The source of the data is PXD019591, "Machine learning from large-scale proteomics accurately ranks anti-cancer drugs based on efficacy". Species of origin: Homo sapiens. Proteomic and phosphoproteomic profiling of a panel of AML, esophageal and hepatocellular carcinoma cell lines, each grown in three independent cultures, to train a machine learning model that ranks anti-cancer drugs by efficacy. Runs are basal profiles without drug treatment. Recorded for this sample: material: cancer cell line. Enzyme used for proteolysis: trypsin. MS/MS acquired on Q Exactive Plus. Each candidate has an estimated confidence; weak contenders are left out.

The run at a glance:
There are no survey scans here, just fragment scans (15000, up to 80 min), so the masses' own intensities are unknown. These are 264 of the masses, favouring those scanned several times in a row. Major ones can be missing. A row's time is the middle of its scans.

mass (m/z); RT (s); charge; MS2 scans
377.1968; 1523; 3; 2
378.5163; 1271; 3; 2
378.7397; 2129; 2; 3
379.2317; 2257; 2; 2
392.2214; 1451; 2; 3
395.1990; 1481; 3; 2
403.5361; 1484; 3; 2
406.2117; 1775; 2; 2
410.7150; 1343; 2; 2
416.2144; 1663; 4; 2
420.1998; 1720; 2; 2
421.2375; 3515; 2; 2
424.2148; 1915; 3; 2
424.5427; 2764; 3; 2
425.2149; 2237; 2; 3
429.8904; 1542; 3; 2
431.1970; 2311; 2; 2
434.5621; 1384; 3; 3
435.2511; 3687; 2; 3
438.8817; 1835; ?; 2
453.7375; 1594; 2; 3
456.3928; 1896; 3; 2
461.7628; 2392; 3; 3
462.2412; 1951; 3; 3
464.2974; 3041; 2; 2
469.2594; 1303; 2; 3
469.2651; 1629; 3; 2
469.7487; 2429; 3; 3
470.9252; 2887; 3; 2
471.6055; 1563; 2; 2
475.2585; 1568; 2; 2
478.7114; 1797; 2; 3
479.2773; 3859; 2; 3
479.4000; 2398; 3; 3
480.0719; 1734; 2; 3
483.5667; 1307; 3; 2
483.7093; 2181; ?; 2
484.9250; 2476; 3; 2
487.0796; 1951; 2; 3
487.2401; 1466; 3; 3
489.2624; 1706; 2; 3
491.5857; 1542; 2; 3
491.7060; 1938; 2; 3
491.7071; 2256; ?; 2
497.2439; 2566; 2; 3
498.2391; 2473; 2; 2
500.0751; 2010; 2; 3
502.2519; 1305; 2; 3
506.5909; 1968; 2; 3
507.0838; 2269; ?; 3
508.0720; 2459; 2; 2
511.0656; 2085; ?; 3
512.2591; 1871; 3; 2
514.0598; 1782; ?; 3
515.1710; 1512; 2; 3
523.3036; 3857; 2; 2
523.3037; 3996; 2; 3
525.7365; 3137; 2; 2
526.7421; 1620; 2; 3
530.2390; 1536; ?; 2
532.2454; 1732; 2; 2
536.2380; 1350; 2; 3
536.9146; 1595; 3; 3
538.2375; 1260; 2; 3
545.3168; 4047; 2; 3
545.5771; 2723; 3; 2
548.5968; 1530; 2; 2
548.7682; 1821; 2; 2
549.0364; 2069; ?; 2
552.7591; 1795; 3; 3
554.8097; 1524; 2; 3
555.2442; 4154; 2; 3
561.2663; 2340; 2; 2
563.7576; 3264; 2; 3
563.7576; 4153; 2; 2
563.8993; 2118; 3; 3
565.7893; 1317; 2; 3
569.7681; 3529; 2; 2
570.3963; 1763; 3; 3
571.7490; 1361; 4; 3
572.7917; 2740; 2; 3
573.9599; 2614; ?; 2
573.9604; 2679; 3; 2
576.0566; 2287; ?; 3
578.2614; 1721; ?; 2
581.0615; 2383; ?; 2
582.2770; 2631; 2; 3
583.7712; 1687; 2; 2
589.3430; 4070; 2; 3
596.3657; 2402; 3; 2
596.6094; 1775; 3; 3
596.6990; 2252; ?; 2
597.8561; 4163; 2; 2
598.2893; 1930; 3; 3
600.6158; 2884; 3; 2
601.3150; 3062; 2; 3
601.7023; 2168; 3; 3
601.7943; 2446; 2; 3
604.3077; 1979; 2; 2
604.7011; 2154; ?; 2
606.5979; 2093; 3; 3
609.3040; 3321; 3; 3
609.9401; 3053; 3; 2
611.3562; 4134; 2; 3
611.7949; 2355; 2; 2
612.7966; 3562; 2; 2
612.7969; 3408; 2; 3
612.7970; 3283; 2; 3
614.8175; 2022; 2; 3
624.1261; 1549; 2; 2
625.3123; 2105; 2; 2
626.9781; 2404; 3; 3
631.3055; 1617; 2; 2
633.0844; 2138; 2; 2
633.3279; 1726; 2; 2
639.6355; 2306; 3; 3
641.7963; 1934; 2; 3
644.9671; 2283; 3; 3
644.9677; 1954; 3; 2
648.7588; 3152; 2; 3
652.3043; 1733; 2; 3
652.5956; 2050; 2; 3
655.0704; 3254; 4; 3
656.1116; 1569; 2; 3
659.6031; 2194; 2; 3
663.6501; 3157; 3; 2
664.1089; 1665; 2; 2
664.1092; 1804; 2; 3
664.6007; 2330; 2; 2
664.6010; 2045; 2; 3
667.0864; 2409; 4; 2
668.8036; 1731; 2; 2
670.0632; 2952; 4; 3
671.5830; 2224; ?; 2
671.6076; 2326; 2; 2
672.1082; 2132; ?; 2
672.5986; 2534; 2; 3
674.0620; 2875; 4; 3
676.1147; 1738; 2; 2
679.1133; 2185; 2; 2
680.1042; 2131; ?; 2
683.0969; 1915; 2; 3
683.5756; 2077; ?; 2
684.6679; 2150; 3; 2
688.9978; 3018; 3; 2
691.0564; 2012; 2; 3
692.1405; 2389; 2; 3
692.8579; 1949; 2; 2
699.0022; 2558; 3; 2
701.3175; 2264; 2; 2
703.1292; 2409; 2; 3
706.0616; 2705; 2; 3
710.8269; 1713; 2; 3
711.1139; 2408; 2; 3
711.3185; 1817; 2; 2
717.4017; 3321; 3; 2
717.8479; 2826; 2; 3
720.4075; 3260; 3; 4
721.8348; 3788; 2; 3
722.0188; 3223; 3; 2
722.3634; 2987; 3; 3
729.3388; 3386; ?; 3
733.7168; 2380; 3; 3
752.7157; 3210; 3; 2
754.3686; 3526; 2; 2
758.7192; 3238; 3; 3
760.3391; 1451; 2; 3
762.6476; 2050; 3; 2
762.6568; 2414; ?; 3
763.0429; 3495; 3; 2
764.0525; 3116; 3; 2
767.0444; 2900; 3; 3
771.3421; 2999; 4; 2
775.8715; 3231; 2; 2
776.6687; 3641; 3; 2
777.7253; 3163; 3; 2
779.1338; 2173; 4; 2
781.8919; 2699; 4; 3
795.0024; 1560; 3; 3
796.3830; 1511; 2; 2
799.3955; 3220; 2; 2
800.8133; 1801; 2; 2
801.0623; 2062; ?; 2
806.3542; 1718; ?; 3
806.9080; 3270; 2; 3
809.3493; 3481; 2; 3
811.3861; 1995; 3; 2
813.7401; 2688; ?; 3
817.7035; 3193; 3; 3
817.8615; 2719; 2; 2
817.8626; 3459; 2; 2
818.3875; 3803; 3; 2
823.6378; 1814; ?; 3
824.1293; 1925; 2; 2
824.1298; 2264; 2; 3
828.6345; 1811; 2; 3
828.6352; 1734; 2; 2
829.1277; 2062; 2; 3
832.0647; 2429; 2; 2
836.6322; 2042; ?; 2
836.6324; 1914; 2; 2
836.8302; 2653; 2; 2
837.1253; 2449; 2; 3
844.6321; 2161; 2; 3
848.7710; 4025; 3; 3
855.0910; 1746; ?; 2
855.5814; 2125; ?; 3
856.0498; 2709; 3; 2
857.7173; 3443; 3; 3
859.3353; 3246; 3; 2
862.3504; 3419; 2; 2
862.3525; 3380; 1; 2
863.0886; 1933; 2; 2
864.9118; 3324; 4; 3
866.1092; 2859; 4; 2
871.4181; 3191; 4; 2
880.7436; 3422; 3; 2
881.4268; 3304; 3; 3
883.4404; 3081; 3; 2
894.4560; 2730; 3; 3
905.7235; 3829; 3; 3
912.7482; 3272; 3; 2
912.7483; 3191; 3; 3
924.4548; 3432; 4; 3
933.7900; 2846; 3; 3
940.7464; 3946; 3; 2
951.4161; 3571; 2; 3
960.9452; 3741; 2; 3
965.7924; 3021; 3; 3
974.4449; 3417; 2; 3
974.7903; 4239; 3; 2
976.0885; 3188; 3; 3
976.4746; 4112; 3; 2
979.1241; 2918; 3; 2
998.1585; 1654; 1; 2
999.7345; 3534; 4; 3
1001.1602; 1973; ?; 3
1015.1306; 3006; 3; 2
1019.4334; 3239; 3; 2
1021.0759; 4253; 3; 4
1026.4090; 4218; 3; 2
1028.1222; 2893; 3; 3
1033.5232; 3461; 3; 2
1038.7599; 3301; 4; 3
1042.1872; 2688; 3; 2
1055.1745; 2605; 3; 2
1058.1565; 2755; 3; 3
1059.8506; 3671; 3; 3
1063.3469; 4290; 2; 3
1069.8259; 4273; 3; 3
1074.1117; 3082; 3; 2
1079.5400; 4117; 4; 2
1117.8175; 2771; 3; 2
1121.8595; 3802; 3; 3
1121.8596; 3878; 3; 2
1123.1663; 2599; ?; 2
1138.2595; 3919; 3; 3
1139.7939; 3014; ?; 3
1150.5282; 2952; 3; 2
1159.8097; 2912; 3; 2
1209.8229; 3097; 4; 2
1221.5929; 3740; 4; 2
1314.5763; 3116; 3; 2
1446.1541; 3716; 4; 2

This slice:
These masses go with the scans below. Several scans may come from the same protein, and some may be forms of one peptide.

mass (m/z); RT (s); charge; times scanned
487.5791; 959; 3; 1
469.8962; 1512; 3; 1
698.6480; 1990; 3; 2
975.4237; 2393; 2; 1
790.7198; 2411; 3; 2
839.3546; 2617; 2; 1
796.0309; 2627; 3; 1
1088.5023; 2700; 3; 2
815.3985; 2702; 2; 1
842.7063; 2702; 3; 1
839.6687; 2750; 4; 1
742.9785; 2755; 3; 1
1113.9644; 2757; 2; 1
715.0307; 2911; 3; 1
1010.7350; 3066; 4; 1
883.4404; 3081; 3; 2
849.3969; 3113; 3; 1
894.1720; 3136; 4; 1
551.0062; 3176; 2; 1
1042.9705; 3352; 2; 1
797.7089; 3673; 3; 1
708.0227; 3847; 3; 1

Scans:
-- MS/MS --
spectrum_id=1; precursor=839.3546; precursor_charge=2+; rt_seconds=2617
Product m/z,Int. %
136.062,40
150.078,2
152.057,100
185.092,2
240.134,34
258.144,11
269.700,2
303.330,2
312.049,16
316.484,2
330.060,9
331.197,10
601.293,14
Call: ASVLDTSM[Oxidation]SAGSGS[Phospho]PSK - 45%; alternatively ASVLDTSM[Oxidation]SAGS[Phospho]GSPSK - 10%
Peak identities (best match):
* 240.13 = b3-H2O+
* 258.14 = b3+
* 331.20 = y3+
* 601.29 = y7-H3PO4+

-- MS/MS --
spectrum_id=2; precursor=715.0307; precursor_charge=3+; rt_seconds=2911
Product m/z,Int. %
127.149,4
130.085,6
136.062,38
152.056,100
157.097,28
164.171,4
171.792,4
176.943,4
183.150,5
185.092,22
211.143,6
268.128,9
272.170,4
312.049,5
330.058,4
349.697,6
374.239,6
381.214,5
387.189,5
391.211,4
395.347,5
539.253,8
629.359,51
Call: SPTLSQVHSPLVTS[Phospho]PSANLK - 40%; alternatively SPTLSQVHS[Phospho]PLVTSPSANLK - 10%; alternatively SPTLSQVHSPLVT[Phospho]SPSANLK - 5%
Peak identities (best match):
* 130.09 = y1-NH3+
* 157.10 = a2+
* 185.09 = b2+
* 268.13 = b3-H2O+
* 349.70 = y7-H3PO4++
* 374.24 = y3+
* 381.21 = b4-H2O+
* 629.36 = y6+

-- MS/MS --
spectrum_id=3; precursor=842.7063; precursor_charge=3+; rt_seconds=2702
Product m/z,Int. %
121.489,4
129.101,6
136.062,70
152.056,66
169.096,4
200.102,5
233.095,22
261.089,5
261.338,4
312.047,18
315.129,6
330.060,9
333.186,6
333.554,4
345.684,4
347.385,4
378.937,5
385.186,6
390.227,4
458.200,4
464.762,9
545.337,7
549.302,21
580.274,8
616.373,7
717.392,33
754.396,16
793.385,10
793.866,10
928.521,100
Call: AQKEMS[Phospho]PS[Phospho]PPAAQDPGGTALVSAR - 90%
Peak identities:
* 200.10 = b2+
* 315.13 = internal-AQD
* 333.19 = y3+
* 464.76 = y10++
* 545.34 = y5+
* 580.27 = internal-PPAAQD
* 616.37 = y6+
* 754.40 = y16++
* 928.52 = y10+

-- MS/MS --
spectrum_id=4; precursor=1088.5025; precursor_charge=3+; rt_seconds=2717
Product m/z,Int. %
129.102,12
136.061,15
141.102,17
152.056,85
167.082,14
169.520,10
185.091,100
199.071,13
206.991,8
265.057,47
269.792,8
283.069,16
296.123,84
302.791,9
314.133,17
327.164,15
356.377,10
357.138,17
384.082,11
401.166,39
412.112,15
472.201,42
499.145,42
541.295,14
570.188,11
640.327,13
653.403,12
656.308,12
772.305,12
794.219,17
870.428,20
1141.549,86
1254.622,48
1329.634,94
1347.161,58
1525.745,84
Call: APTTVEDRVGDSTPVSEKPVSAAVDANASES[Phospho]P - 90%
Peak identities:
* 141.10 = a2+
* 185.09 = y2-H3PO4+
* 265.06 = y2-H2O+
* 283.07 = y2+
* 314.13 = y3-H3PO4+
* 384.08 = internal-SES[Phospho]
* 401.17 = y4-H3PO4+
* 412.11 = y3+
* 472.20 = y5-H3PO4+
* 499.15 = y4+
* 541.30 = internal-PVSEK
* 570.19 = y5+
* 656.31 = b13-H2O++
* 772.31 = y8-H3PO4+
* 870.43 = b8+
* 1141.55 = b11+
* 1329.63 = b13+
* 1525.75 = b15+

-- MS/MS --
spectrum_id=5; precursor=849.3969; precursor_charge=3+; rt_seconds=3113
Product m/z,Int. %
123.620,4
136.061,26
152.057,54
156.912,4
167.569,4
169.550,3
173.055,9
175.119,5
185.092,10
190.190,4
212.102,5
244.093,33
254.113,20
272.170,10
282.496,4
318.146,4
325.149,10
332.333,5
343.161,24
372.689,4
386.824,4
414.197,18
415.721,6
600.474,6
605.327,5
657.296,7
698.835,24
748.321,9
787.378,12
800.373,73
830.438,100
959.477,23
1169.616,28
Call: DGAVNGPSVVGDQT[Phospho]PIEPQTSIER - 75%; alternatively DGAVNGPS[Phospho]VVGDQTPIEPQTSIER - 15%
Peak identities (best match):
* 173.06 = b2+
* 175.12 = y1+
* 185.09 = internal-PS
* 244.09 = b3+
* 325.15 = b4-H2O+
* 343.16 = b4+
* 414.20 = internal-PQTS
* 415.72 = y7++
* 605.33 = y5+
* 830.44 = y7+
* 959.48 = y8+
* 1169.62 = y10+

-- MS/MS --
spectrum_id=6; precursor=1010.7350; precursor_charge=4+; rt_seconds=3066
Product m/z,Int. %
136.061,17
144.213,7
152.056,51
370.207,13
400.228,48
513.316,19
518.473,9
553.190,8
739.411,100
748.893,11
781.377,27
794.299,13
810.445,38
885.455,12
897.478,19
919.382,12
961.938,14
Call: T[Phospho]GPSGQSLAPPPPPYRQPPGVPN[Deamidated]GPSSPTNESAPELPQR - 20%; alternatively TGPSGQSLAPPPPPYRQPPGVPNGPSS[Phospho]PTNESAPELPQR selected as M+1 - 10%; alternatively TGPSGQS[Phospho]LAPPPPPYRQPPGVPNGPSSPTNESAPELPQR selected as M+1 - 10%; alternatively TGPS[Phospho]GQSLAPPPPPYRQPPGVPNGPSSPTNESAPELPQR selected as M+1 - 10%
Peak identities (best match):
* 370.21 = y6++
* 400.23 = y3+
* 513.32 = y4+
* 739.41 = y6+
* 781.38 = b9-H3PO4+
* 810.45 = y7+
* 897.48 = y8+

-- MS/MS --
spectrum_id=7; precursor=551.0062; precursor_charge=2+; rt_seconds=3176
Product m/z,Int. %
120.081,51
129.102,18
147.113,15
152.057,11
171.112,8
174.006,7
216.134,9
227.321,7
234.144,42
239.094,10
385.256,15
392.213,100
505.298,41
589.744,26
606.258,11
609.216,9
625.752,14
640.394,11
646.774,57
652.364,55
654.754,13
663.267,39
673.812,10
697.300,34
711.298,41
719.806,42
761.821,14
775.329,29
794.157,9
Call: no reliable match

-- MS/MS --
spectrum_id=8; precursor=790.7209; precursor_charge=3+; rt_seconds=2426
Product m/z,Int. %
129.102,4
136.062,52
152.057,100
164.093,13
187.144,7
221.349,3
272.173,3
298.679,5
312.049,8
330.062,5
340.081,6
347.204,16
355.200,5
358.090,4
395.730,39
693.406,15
Call: TLSS[Phospho]PSNRPSGETSVPPPPAVGR - 20%; alternatively T[Phospho]LSSPSNRPSGETSVPPPPAVGR - 15%; alternatively TLS[Phospho]SPSNRPSGETSVPPPPAVGR - 5%; alternatively TLSSPSNRPSGETS[Phospho]VPPPPAVGR - 5%
Peak identities (best match):
* 187.14 = a2+
* 298.68 = y6++
* 347.20 = y7++
* 395.73 = y8++
* 693.41 = y7+

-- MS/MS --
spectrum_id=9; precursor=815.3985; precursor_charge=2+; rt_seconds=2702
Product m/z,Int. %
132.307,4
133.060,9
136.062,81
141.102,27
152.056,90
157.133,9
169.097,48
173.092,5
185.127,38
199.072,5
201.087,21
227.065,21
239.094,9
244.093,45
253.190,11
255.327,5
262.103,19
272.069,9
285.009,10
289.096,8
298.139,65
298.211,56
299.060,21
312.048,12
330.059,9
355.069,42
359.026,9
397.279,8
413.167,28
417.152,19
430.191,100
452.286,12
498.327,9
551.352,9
Call: ALLVTASQC[Carbamidomethyl]QQPAEN - 99%
Peak identities:
* 133.06 = y1+
* 157.13 = a2+
* 185.13 = b2+
* 244.09 = y2-H2O+
* 262.10 = y2+
* 298.14 = internal-PAE
* 298.21 = b3+
* 397.28 = b4+
* 413.17 = y4-NH3+
* 417.15 = internal-QC[Carbamidomethyl]Q
* 430.19 = y4+
* 498.33 = b5+
* 551.35 = b6-H2O+

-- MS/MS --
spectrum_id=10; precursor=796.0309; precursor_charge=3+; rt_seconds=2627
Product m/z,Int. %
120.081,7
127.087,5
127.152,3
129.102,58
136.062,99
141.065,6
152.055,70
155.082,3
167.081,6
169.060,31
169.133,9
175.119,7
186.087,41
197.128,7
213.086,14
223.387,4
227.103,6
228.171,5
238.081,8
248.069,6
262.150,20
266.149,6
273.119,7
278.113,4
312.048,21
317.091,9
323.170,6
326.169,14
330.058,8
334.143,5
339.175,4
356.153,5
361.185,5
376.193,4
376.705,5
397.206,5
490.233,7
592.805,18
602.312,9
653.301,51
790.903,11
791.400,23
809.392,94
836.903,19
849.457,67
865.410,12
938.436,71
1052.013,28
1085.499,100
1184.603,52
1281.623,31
Call: GQSTGKGPPQS[Phospho]PVFEGVYNNSR - 98%
Peak identities:
* 120.08 = imm(F)
* 127.09 = internal-GP-CO
* 155.08 = internal-GP
* 169.06 = b2-NH3+
* 169.13 = internal-PV-CO
* 175.12 = y1+
* 186.09 = b2+
* 197.13 = internal-PV
* 262.15 = y2+
* 273.12 = b3+
* 278.11 = internal-YN
* 323.17 = internal-PPQ
* 356.15 = b4-H2O+
* 376.19 = y3+
* 490.23 = y4+
* 602.31 = b13-H3PO4++
* 653.30 = y5+
* 809.39 = y7+
* 836.90 = y15-H3PO4++
* 865.41 = y16-H3PO4++
* 938.44 = y8+
* 1052.01 = y20-H3PO4++
* 1085.50 = y9+
* 1281.62 = y11+

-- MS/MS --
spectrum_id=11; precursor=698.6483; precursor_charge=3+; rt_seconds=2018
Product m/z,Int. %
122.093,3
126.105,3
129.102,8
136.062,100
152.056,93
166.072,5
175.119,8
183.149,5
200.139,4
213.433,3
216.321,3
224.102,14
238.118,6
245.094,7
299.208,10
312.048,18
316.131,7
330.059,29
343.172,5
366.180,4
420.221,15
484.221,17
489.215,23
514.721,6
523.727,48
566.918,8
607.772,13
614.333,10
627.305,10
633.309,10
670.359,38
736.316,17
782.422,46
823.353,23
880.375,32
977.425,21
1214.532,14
Call: KAVPM[Oxidation]APAPAS[Phospho]PGSSNDSSAR - 99%
Peak identities:
* 175.12 = y1+
* 200.14 = b2+
* 245.09 = internal-PM[Oxidation]
* 299.21 = b3+
* 316.13 = internal-PM[Oxidation]A
* 420.22 = y4+
* 484.22 = internal-PM[Oxidation]APA
* 489.22 = y10++
* 523.73 = y11-H3PO4++
* 607.77 = y13-H3PO4++
* 614.33 = b6+
* 736.32 = y7+
* 782.42 = b8+
* 823.35 = y8+
* 880.38 = y9+
* 977.43 = y10+
* 1214.53 = y13-H3PO4+

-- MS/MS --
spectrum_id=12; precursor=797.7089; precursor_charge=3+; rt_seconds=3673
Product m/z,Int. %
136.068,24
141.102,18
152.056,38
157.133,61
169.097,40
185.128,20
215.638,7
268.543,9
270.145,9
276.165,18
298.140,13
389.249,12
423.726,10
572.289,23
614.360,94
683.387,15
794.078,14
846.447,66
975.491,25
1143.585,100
Call: AILGSYDSELTPAEYS[Phospho]PQLTR - 90%
Peak identities:
* 141.10 = internal-PA-CO
* 157.13 = a2+
* 169.10 = internal-PA
* 185.13 = b2+
* 270.15 = internal-TPA
* 276.17 = y2+
* 298.14 = internal-PAE
* 389.25 = y3+
* 423.73 = y7-H3PO4++
* 572.29 = y10-H3PO4++
* 614.36 = y5+
* 683.39 = y6-H3PO4+
* 846.45 = y7-H3PO4+
* 975.49 = y8-H3PO4+
* 1143.59 = y10-H3PO4+

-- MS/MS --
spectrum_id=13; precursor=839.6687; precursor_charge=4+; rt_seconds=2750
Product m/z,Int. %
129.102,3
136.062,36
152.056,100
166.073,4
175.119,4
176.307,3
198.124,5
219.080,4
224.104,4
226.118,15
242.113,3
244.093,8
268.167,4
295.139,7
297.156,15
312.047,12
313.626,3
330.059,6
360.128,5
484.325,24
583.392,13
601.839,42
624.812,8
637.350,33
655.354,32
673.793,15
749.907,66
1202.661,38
Call: RVASGPSPGEGIS[Phospho]PQSAQAPQAPGDNHVVPVLR - 50%; alternatively RVASGPSPGEGISPQS[Phospho]AQAPQAPGDNHVVPVLR - 10%
Peak identities (best match):
* 175.12 = y1+
* 198.12 = internal-PQ-CO
* 224.10 = internal-SGP-H2O
* 226.12 = internal-PQ
* 242.11 = internal-SGP
* 244.09 = internal-GEG
* 297.16 = internal-QAP
* 484.33 = y4+
* 583.39 = y5+
* 601.84 = y11++
* 637.35 = y12++
* 655.35 = b7+
* 749.91 = y14++
* 1202.66 = y11+

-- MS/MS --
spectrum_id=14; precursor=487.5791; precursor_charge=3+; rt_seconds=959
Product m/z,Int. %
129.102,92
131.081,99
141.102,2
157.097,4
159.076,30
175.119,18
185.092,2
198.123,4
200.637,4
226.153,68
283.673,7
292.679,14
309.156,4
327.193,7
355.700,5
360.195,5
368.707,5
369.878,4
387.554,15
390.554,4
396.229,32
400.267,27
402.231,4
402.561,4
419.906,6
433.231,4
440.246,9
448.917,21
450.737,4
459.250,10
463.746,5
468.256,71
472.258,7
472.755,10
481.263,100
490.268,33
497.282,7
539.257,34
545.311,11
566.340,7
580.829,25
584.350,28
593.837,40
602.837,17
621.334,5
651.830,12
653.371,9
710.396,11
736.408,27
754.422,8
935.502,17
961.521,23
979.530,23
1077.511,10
Call: SAPKPQTS[Phospho]PSPKR - 95%
Peak identities:
* 131.08 = a2+
* 159.08 = b2+
* 175.12 = y1+
* 200.64 = y3++
* 283.67 = y5-H2O++
* 292.68 = y5++
* 327.19 = y6-H3PO4++
* 400.27 = y3+
* 490.27 = y9-H3PO4++
* 539.26 = y9++
* 566.34 = y5-H2O+
* 584.35 = y5+
* 602.84 = y11-H3PO4++
* 651.83 = y11++
* 653.37 = y6-H3PO4+
* 754.42 = y7-H3PO4+
* 979.53 = y9-H3PO4+
* 1077.51 = y9+

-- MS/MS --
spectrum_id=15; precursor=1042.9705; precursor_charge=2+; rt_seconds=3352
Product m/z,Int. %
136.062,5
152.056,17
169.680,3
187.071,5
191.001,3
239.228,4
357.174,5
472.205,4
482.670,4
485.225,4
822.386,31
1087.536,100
Call: DALGDSLQVPVS[Phospho]PSSTTSSR selected as M+1 - 50%
Peak identities:
* 187.07 = b2+
* 357.17 = b4+
* 472.21 = b5+
* 822.39 = y8+
* 1087.54 = y11-H3PO4+

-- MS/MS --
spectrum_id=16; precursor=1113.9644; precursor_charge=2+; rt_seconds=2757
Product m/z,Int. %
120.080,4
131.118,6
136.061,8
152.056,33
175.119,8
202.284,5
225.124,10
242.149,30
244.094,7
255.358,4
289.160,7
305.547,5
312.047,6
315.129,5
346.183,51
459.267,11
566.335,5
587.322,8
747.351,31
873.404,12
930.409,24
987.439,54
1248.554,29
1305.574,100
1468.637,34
Call: LQSSSASYGGGFGGGS[Phospho]C[Carbamidomethyl]QLGGGR - 99%
Peak identities:
* 120.08 = imm(F)
* 175.12 = y1+
* 225.12 = b2-NH3+
* 242.15 = b2+
* 289.16 = y3+
* 346.18 = y4+
* 459.27 = y5+
* 587.32 = y6+
* 747.35 = y7+
* 873.40 = y9-H3PO4+
* 930.41 = y10-H3PO4+
* 987.44 = y11-H3PO4+
* 1248.55 = y14-H3PO4+
* 1305.57 = y15-H3PO4+
* 1468.64 = y16-H3PO4+

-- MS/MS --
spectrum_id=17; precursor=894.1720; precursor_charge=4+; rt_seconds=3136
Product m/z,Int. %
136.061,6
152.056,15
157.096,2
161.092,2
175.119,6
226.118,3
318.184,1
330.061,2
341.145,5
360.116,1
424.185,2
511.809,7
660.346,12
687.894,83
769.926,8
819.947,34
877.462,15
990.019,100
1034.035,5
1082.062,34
Call: TS[Phospho]SDSALHTSVMNPSPQDTYPGPTPPSILPSRR - 10%; alternatively TSS[Phospho]DSALHTSVMNPSPQDTYPGPTPPSILPSRR - 10%; alternatively TSSDS[Phospho]ALHTSVMNPSPQDTYPGPTPPSILPSRR - 10%; alternatively TSSDSALHTS[Phospho]VMNPSPQDTYPGPTPPSILPSRR - 10%
Peak identities (best match):
* 175.12 = y1+
* 226.12 = internal-PQ
* 341.15 = internal-PQD
* 511.81 = y9++
* 660.35 = y18+++
* 687.89 = y13++
* 819.95 = y15++
* 877.46 = y16++
* 990.02 = y18++
* 1082.06 = y20++

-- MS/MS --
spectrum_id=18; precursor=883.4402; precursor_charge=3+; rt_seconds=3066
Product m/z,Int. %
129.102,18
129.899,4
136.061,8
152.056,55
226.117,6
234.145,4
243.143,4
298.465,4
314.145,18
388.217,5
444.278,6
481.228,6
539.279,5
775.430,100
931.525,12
Call: ANQIS[Phospho]PSNSSLKNPQAGVPPFSSLK - 40%; alternatively ANQISPS[Phospho]NSSLKNPQAGVPPFSSLK - 5%; alternatively ANQISPSNSS[Phospho]LKNPQAGVPPFSSLK - 5%; alternatively ANQISPSNS[Phospho]SLKNPQAGVPPFSSLK - 5%
Peak identities (best match):
* 129.10 = y1-H2O+
* 226.12 = internal-PQ
* 243.14 = internal-KN
* 314.15 = b3+
* 388.22 = y7++
* 775.43 = y7+
* 931.53 = y9+

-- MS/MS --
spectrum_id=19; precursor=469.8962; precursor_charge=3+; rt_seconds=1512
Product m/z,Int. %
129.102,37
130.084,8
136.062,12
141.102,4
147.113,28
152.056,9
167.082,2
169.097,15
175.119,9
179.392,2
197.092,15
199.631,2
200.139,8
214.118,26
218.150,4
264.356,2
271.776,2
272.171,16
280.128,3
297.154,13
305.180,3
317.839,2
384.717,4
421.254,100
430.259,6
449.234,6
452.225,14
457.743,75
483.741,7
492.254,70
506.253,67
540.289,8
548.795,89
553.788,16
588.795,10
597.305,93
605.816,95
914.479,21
Call: VNLS[Phospho]PNRNQSAK - 99%
Peak identities:
* 129.10 = y1-H2O+
* 130.08 = y1-NH3+
* 147.11 = y1+
* 197.09 = b2-NH3+
* 200.14 = y2-H2O+
* 214.12 = b2+
* 218.15 = y2+
* 305.18 = y3+
* 449.23 = y8-NH3++
* 457.74 = y8++
* 492.25 = y9-H3PO4++
* 548.80 = y10-H3PO4++
* 605.82 = y11-H3PO4++
* 914.48 = y8+

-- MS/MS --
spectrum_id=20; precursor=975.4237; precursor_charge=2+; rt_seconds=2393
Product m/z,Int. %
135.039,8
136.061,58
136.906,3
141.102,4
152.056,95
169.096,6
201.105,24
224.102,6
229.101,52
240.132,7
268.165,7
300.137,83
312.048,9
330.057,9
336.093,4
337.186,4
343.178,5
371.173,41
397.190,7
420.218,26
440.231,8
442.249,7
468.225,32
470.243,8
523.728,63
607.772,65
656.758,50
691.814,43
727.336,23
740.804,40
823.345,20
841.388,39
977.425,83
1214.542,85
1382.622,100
Compared with scan 11, the neutral mass is about 144.09 Da lighter. Shared peaks include that scan's y4+, y8+ and y10+. Shifted by that mass: scan 11's b6+ to 470.24 (b5+ here).
Call: AVPMAPAPAS[Phospho]PGSSNDSSAR - 98%
Peak identities:
* 141.10 = internal-AP-CO
* 169.10 = internal-AP
* 201.11 = internal-PM-CO
* 229.10 = internal-PM
* 240.13 = internal-APA
* 268.17 = b3+
* 300.14 = internal-PMA
* 336.09 = internal-PAS[Phospho]
* 337.19 = internal-APAP
* 371.17 = internal-MAPA
* 397.19 = internal-PMAP
* 420.22 = y4+
* 442.25 = a5+
* 468.23 = internal-PMAPA
* 470.24 = b5+
* 523.73 = y11-H3PO4++
* 607.77 = y13-H3PO4++
* 656.76 = y13++
* 691.81 = y15-H3PO4++
* 727.34 = y16-H3PO4++
* 740.80 = y15++
* 823.35 = y8+
* 841.39 = y18-H3PO4++
* 977.43 = y10+
* 1382.62 = y15-H3PO4+

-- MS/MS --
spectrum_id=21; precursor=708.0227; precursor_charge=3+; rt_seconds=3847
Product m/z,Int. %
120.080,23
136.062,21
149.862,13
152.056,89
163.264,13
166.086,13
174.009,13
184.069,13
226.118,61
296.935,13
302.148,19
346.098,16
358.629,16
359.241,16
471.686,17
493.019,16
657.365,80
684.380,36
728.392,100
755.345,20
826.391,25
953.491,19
Call: VAMANIQPQMLVAGATS[Phospho]IAR - 60%; alternatively VAMANIQPQMLVAGAT[Phospho]SIAR - 30%
Peak identities (best match):
* 226.12 = internal-QP
* 302.15 = b3+
* 359.24 = y3+
* 657.37 = y7-H3PO4+
* 728.39 = y8-H3PO4+
* 755.35 = y7+
* 826.39 = y8+
* 953.49 = b9+

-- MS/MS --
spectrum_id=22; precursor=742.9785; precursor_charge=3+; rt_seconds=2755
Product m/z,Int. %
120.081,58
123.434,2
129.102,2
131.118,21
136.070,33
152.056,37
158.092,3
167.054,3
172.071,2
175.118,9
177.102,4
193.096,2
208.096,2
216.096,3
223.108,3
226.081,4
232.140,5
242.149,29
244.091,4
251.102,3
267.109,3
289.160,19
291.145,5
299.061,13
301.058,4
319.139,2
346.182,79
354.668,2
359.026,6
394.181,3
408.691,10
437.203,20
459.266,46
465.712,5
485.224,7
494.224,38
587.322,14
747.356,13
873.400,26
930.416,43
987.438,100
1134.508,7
Same neutral mass as scan 16, at another charge and at about the same time. The peaks in common include scan 16's b2+, y1+, y3+, y4+, y5+, y6+ and y7+.
Call: LQSSSASYGGGFGGGS[Phospho]C[Carbamidomethyl]QLGGGR - 99%
Peak identities:
* 120.08 = imm(F)
* 158.09 = y1-NH3+
* 172.07 = internal-GGG
* 175.12 = y1+
* 216.10 = internal-QS
* 223.11 = internal-SY-CO
* 232.14 = y2+
* 242.15 = b2+
* 251.10 = internal-SY
* 289.16 = y3+
* 319.14 = internal-GGGF
* 346.18 = y4+
* 408.69 = y8-H3PO4++
* 437.20 = y9-H3PO4++
* 459.27 = y5+
* 465.71 = y10-H3PO4++
* 494.22 = y11-H3PO4++
* 587.32 = y6+
* 747.36 = y7+
* 873.40 = y9-H3PO4+
* 930.42 = y10-H3PO4+
* 987.44 = y11-H3PO4+
* 1134.51 = y12-H3PO4+

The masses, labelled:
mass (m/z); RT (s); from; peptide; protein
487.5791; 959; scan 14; SAPKPQTS[Phospho]PSPKR; CAP1
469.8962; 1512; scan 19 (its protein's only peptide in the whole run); VNLS[Phospho]PNRNQSAK; IRS1 (rests on one peptide)
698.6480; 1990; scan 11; KAVPM[Oxidation]APAPAS[Phospho]PGSSNDSSAR; MAP1S
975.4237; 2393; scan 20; AVPMAPAPAS[Phospho]PGSSNDSSAR; MAP1S
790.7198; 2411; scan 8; TLSS[Phospho]PSNRPSGETSVPPPPAVGR (only a guess); ATXN2L, if the peptide is right
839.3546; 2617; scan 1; ASVLDTSM[Oxidation]SAGSGS[Phospho]PSK (only a guess); LIMCH1, if the peptide is right
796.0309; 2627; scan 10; GQSTGKGPPQS[Phospho]PVFEGVYNNSR; ATXN2L
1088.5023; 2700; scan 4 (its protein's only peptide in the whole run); APTTVEDRVGDSTPVSEKPVSAAVDANASES[Phospho]P; GORASP2 (rests on one peptide)
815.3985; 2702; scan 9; ALLVTASQC[Carbamidomethyl]QQPAEN; CAP1
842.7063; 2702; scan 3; AQKEMS[Phospho]PS[Phospho]PPAAQDPGGTALVSAR; CEP170B
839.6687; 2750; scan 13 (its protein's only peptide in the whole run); RVASGPSPGEGIS[Phospho]PQSAQAPQAPGDNHVVPVLR (only a guess); MVP, if the peptide is right (rests on one peptide)
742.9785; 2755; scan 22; LQSSSASYGGGFGGGS[Phospho]C[Carbamidomethyl]QLGGGR; KRT13 (or a close relative), a contaminant
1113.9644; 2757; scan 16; LQSSSASYGGGFGGGS[Phospho]C[Carbamidomethyl]QLGGGR; KRT13 (or a close relative), a contaminant
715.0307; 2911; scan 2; SPTLSQVHSPLVTS[Phospho]PSANLK (only a guess); BCL9L, if the peptide is right
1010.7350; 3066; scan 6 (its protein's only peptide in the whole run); T[Phospho]GPSGQSLAPPPPPYRQPPGVPN[Deamidated]GPSSPTNESAPELPQR (only a guess); WIPF2, if the peptide is right (rests on one peptide)
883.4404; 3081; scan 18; ANQIS[Phospho]PSNSSLKNPQAGVPPFSSLK (only a guess); BCL9L, if the peptide is right
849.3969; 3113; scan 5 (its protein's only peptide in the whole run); DGAVNGPSVVGDQT[Phospho]PIEPQTSIER (site uncertain); NASP (rests on one peptide)
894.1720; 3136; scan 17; TS[Phospho]SDSALHTSVMNPSPQDTYPGPTPPSILPSRR (only a guess); CRTC2, if the peptide is right
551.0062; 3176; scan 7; unknown; -
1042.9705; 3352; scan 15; DALGDSLQVPVS[Phospho]PSSTTSSR selected as M+1 (only a guess); PALM2AKAP2, if the peptide is right
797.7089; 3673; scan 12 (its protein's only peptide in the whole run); AILGSYDSELTPAEYS[Phospho]PQLTR; MAD1L1 (rests on one peptide)
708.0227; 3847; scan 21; VAMANIQPQMLVAGATS[Phospho]IAR (site uncertain); VCL

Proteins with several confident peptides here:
- Scans 9 and 14: 2 peptides of Adenylyl cyclase-associated protein 1 (CAP1, Q01518). These scans cover residues 85-99 and 301-313 of its 475 residues.
- Scans 11 and 20: 2 peptides of Microtubule-associated protein 1S (MAP1S, Q66K74). These scans cover residues 749-769 of its 1059 residues.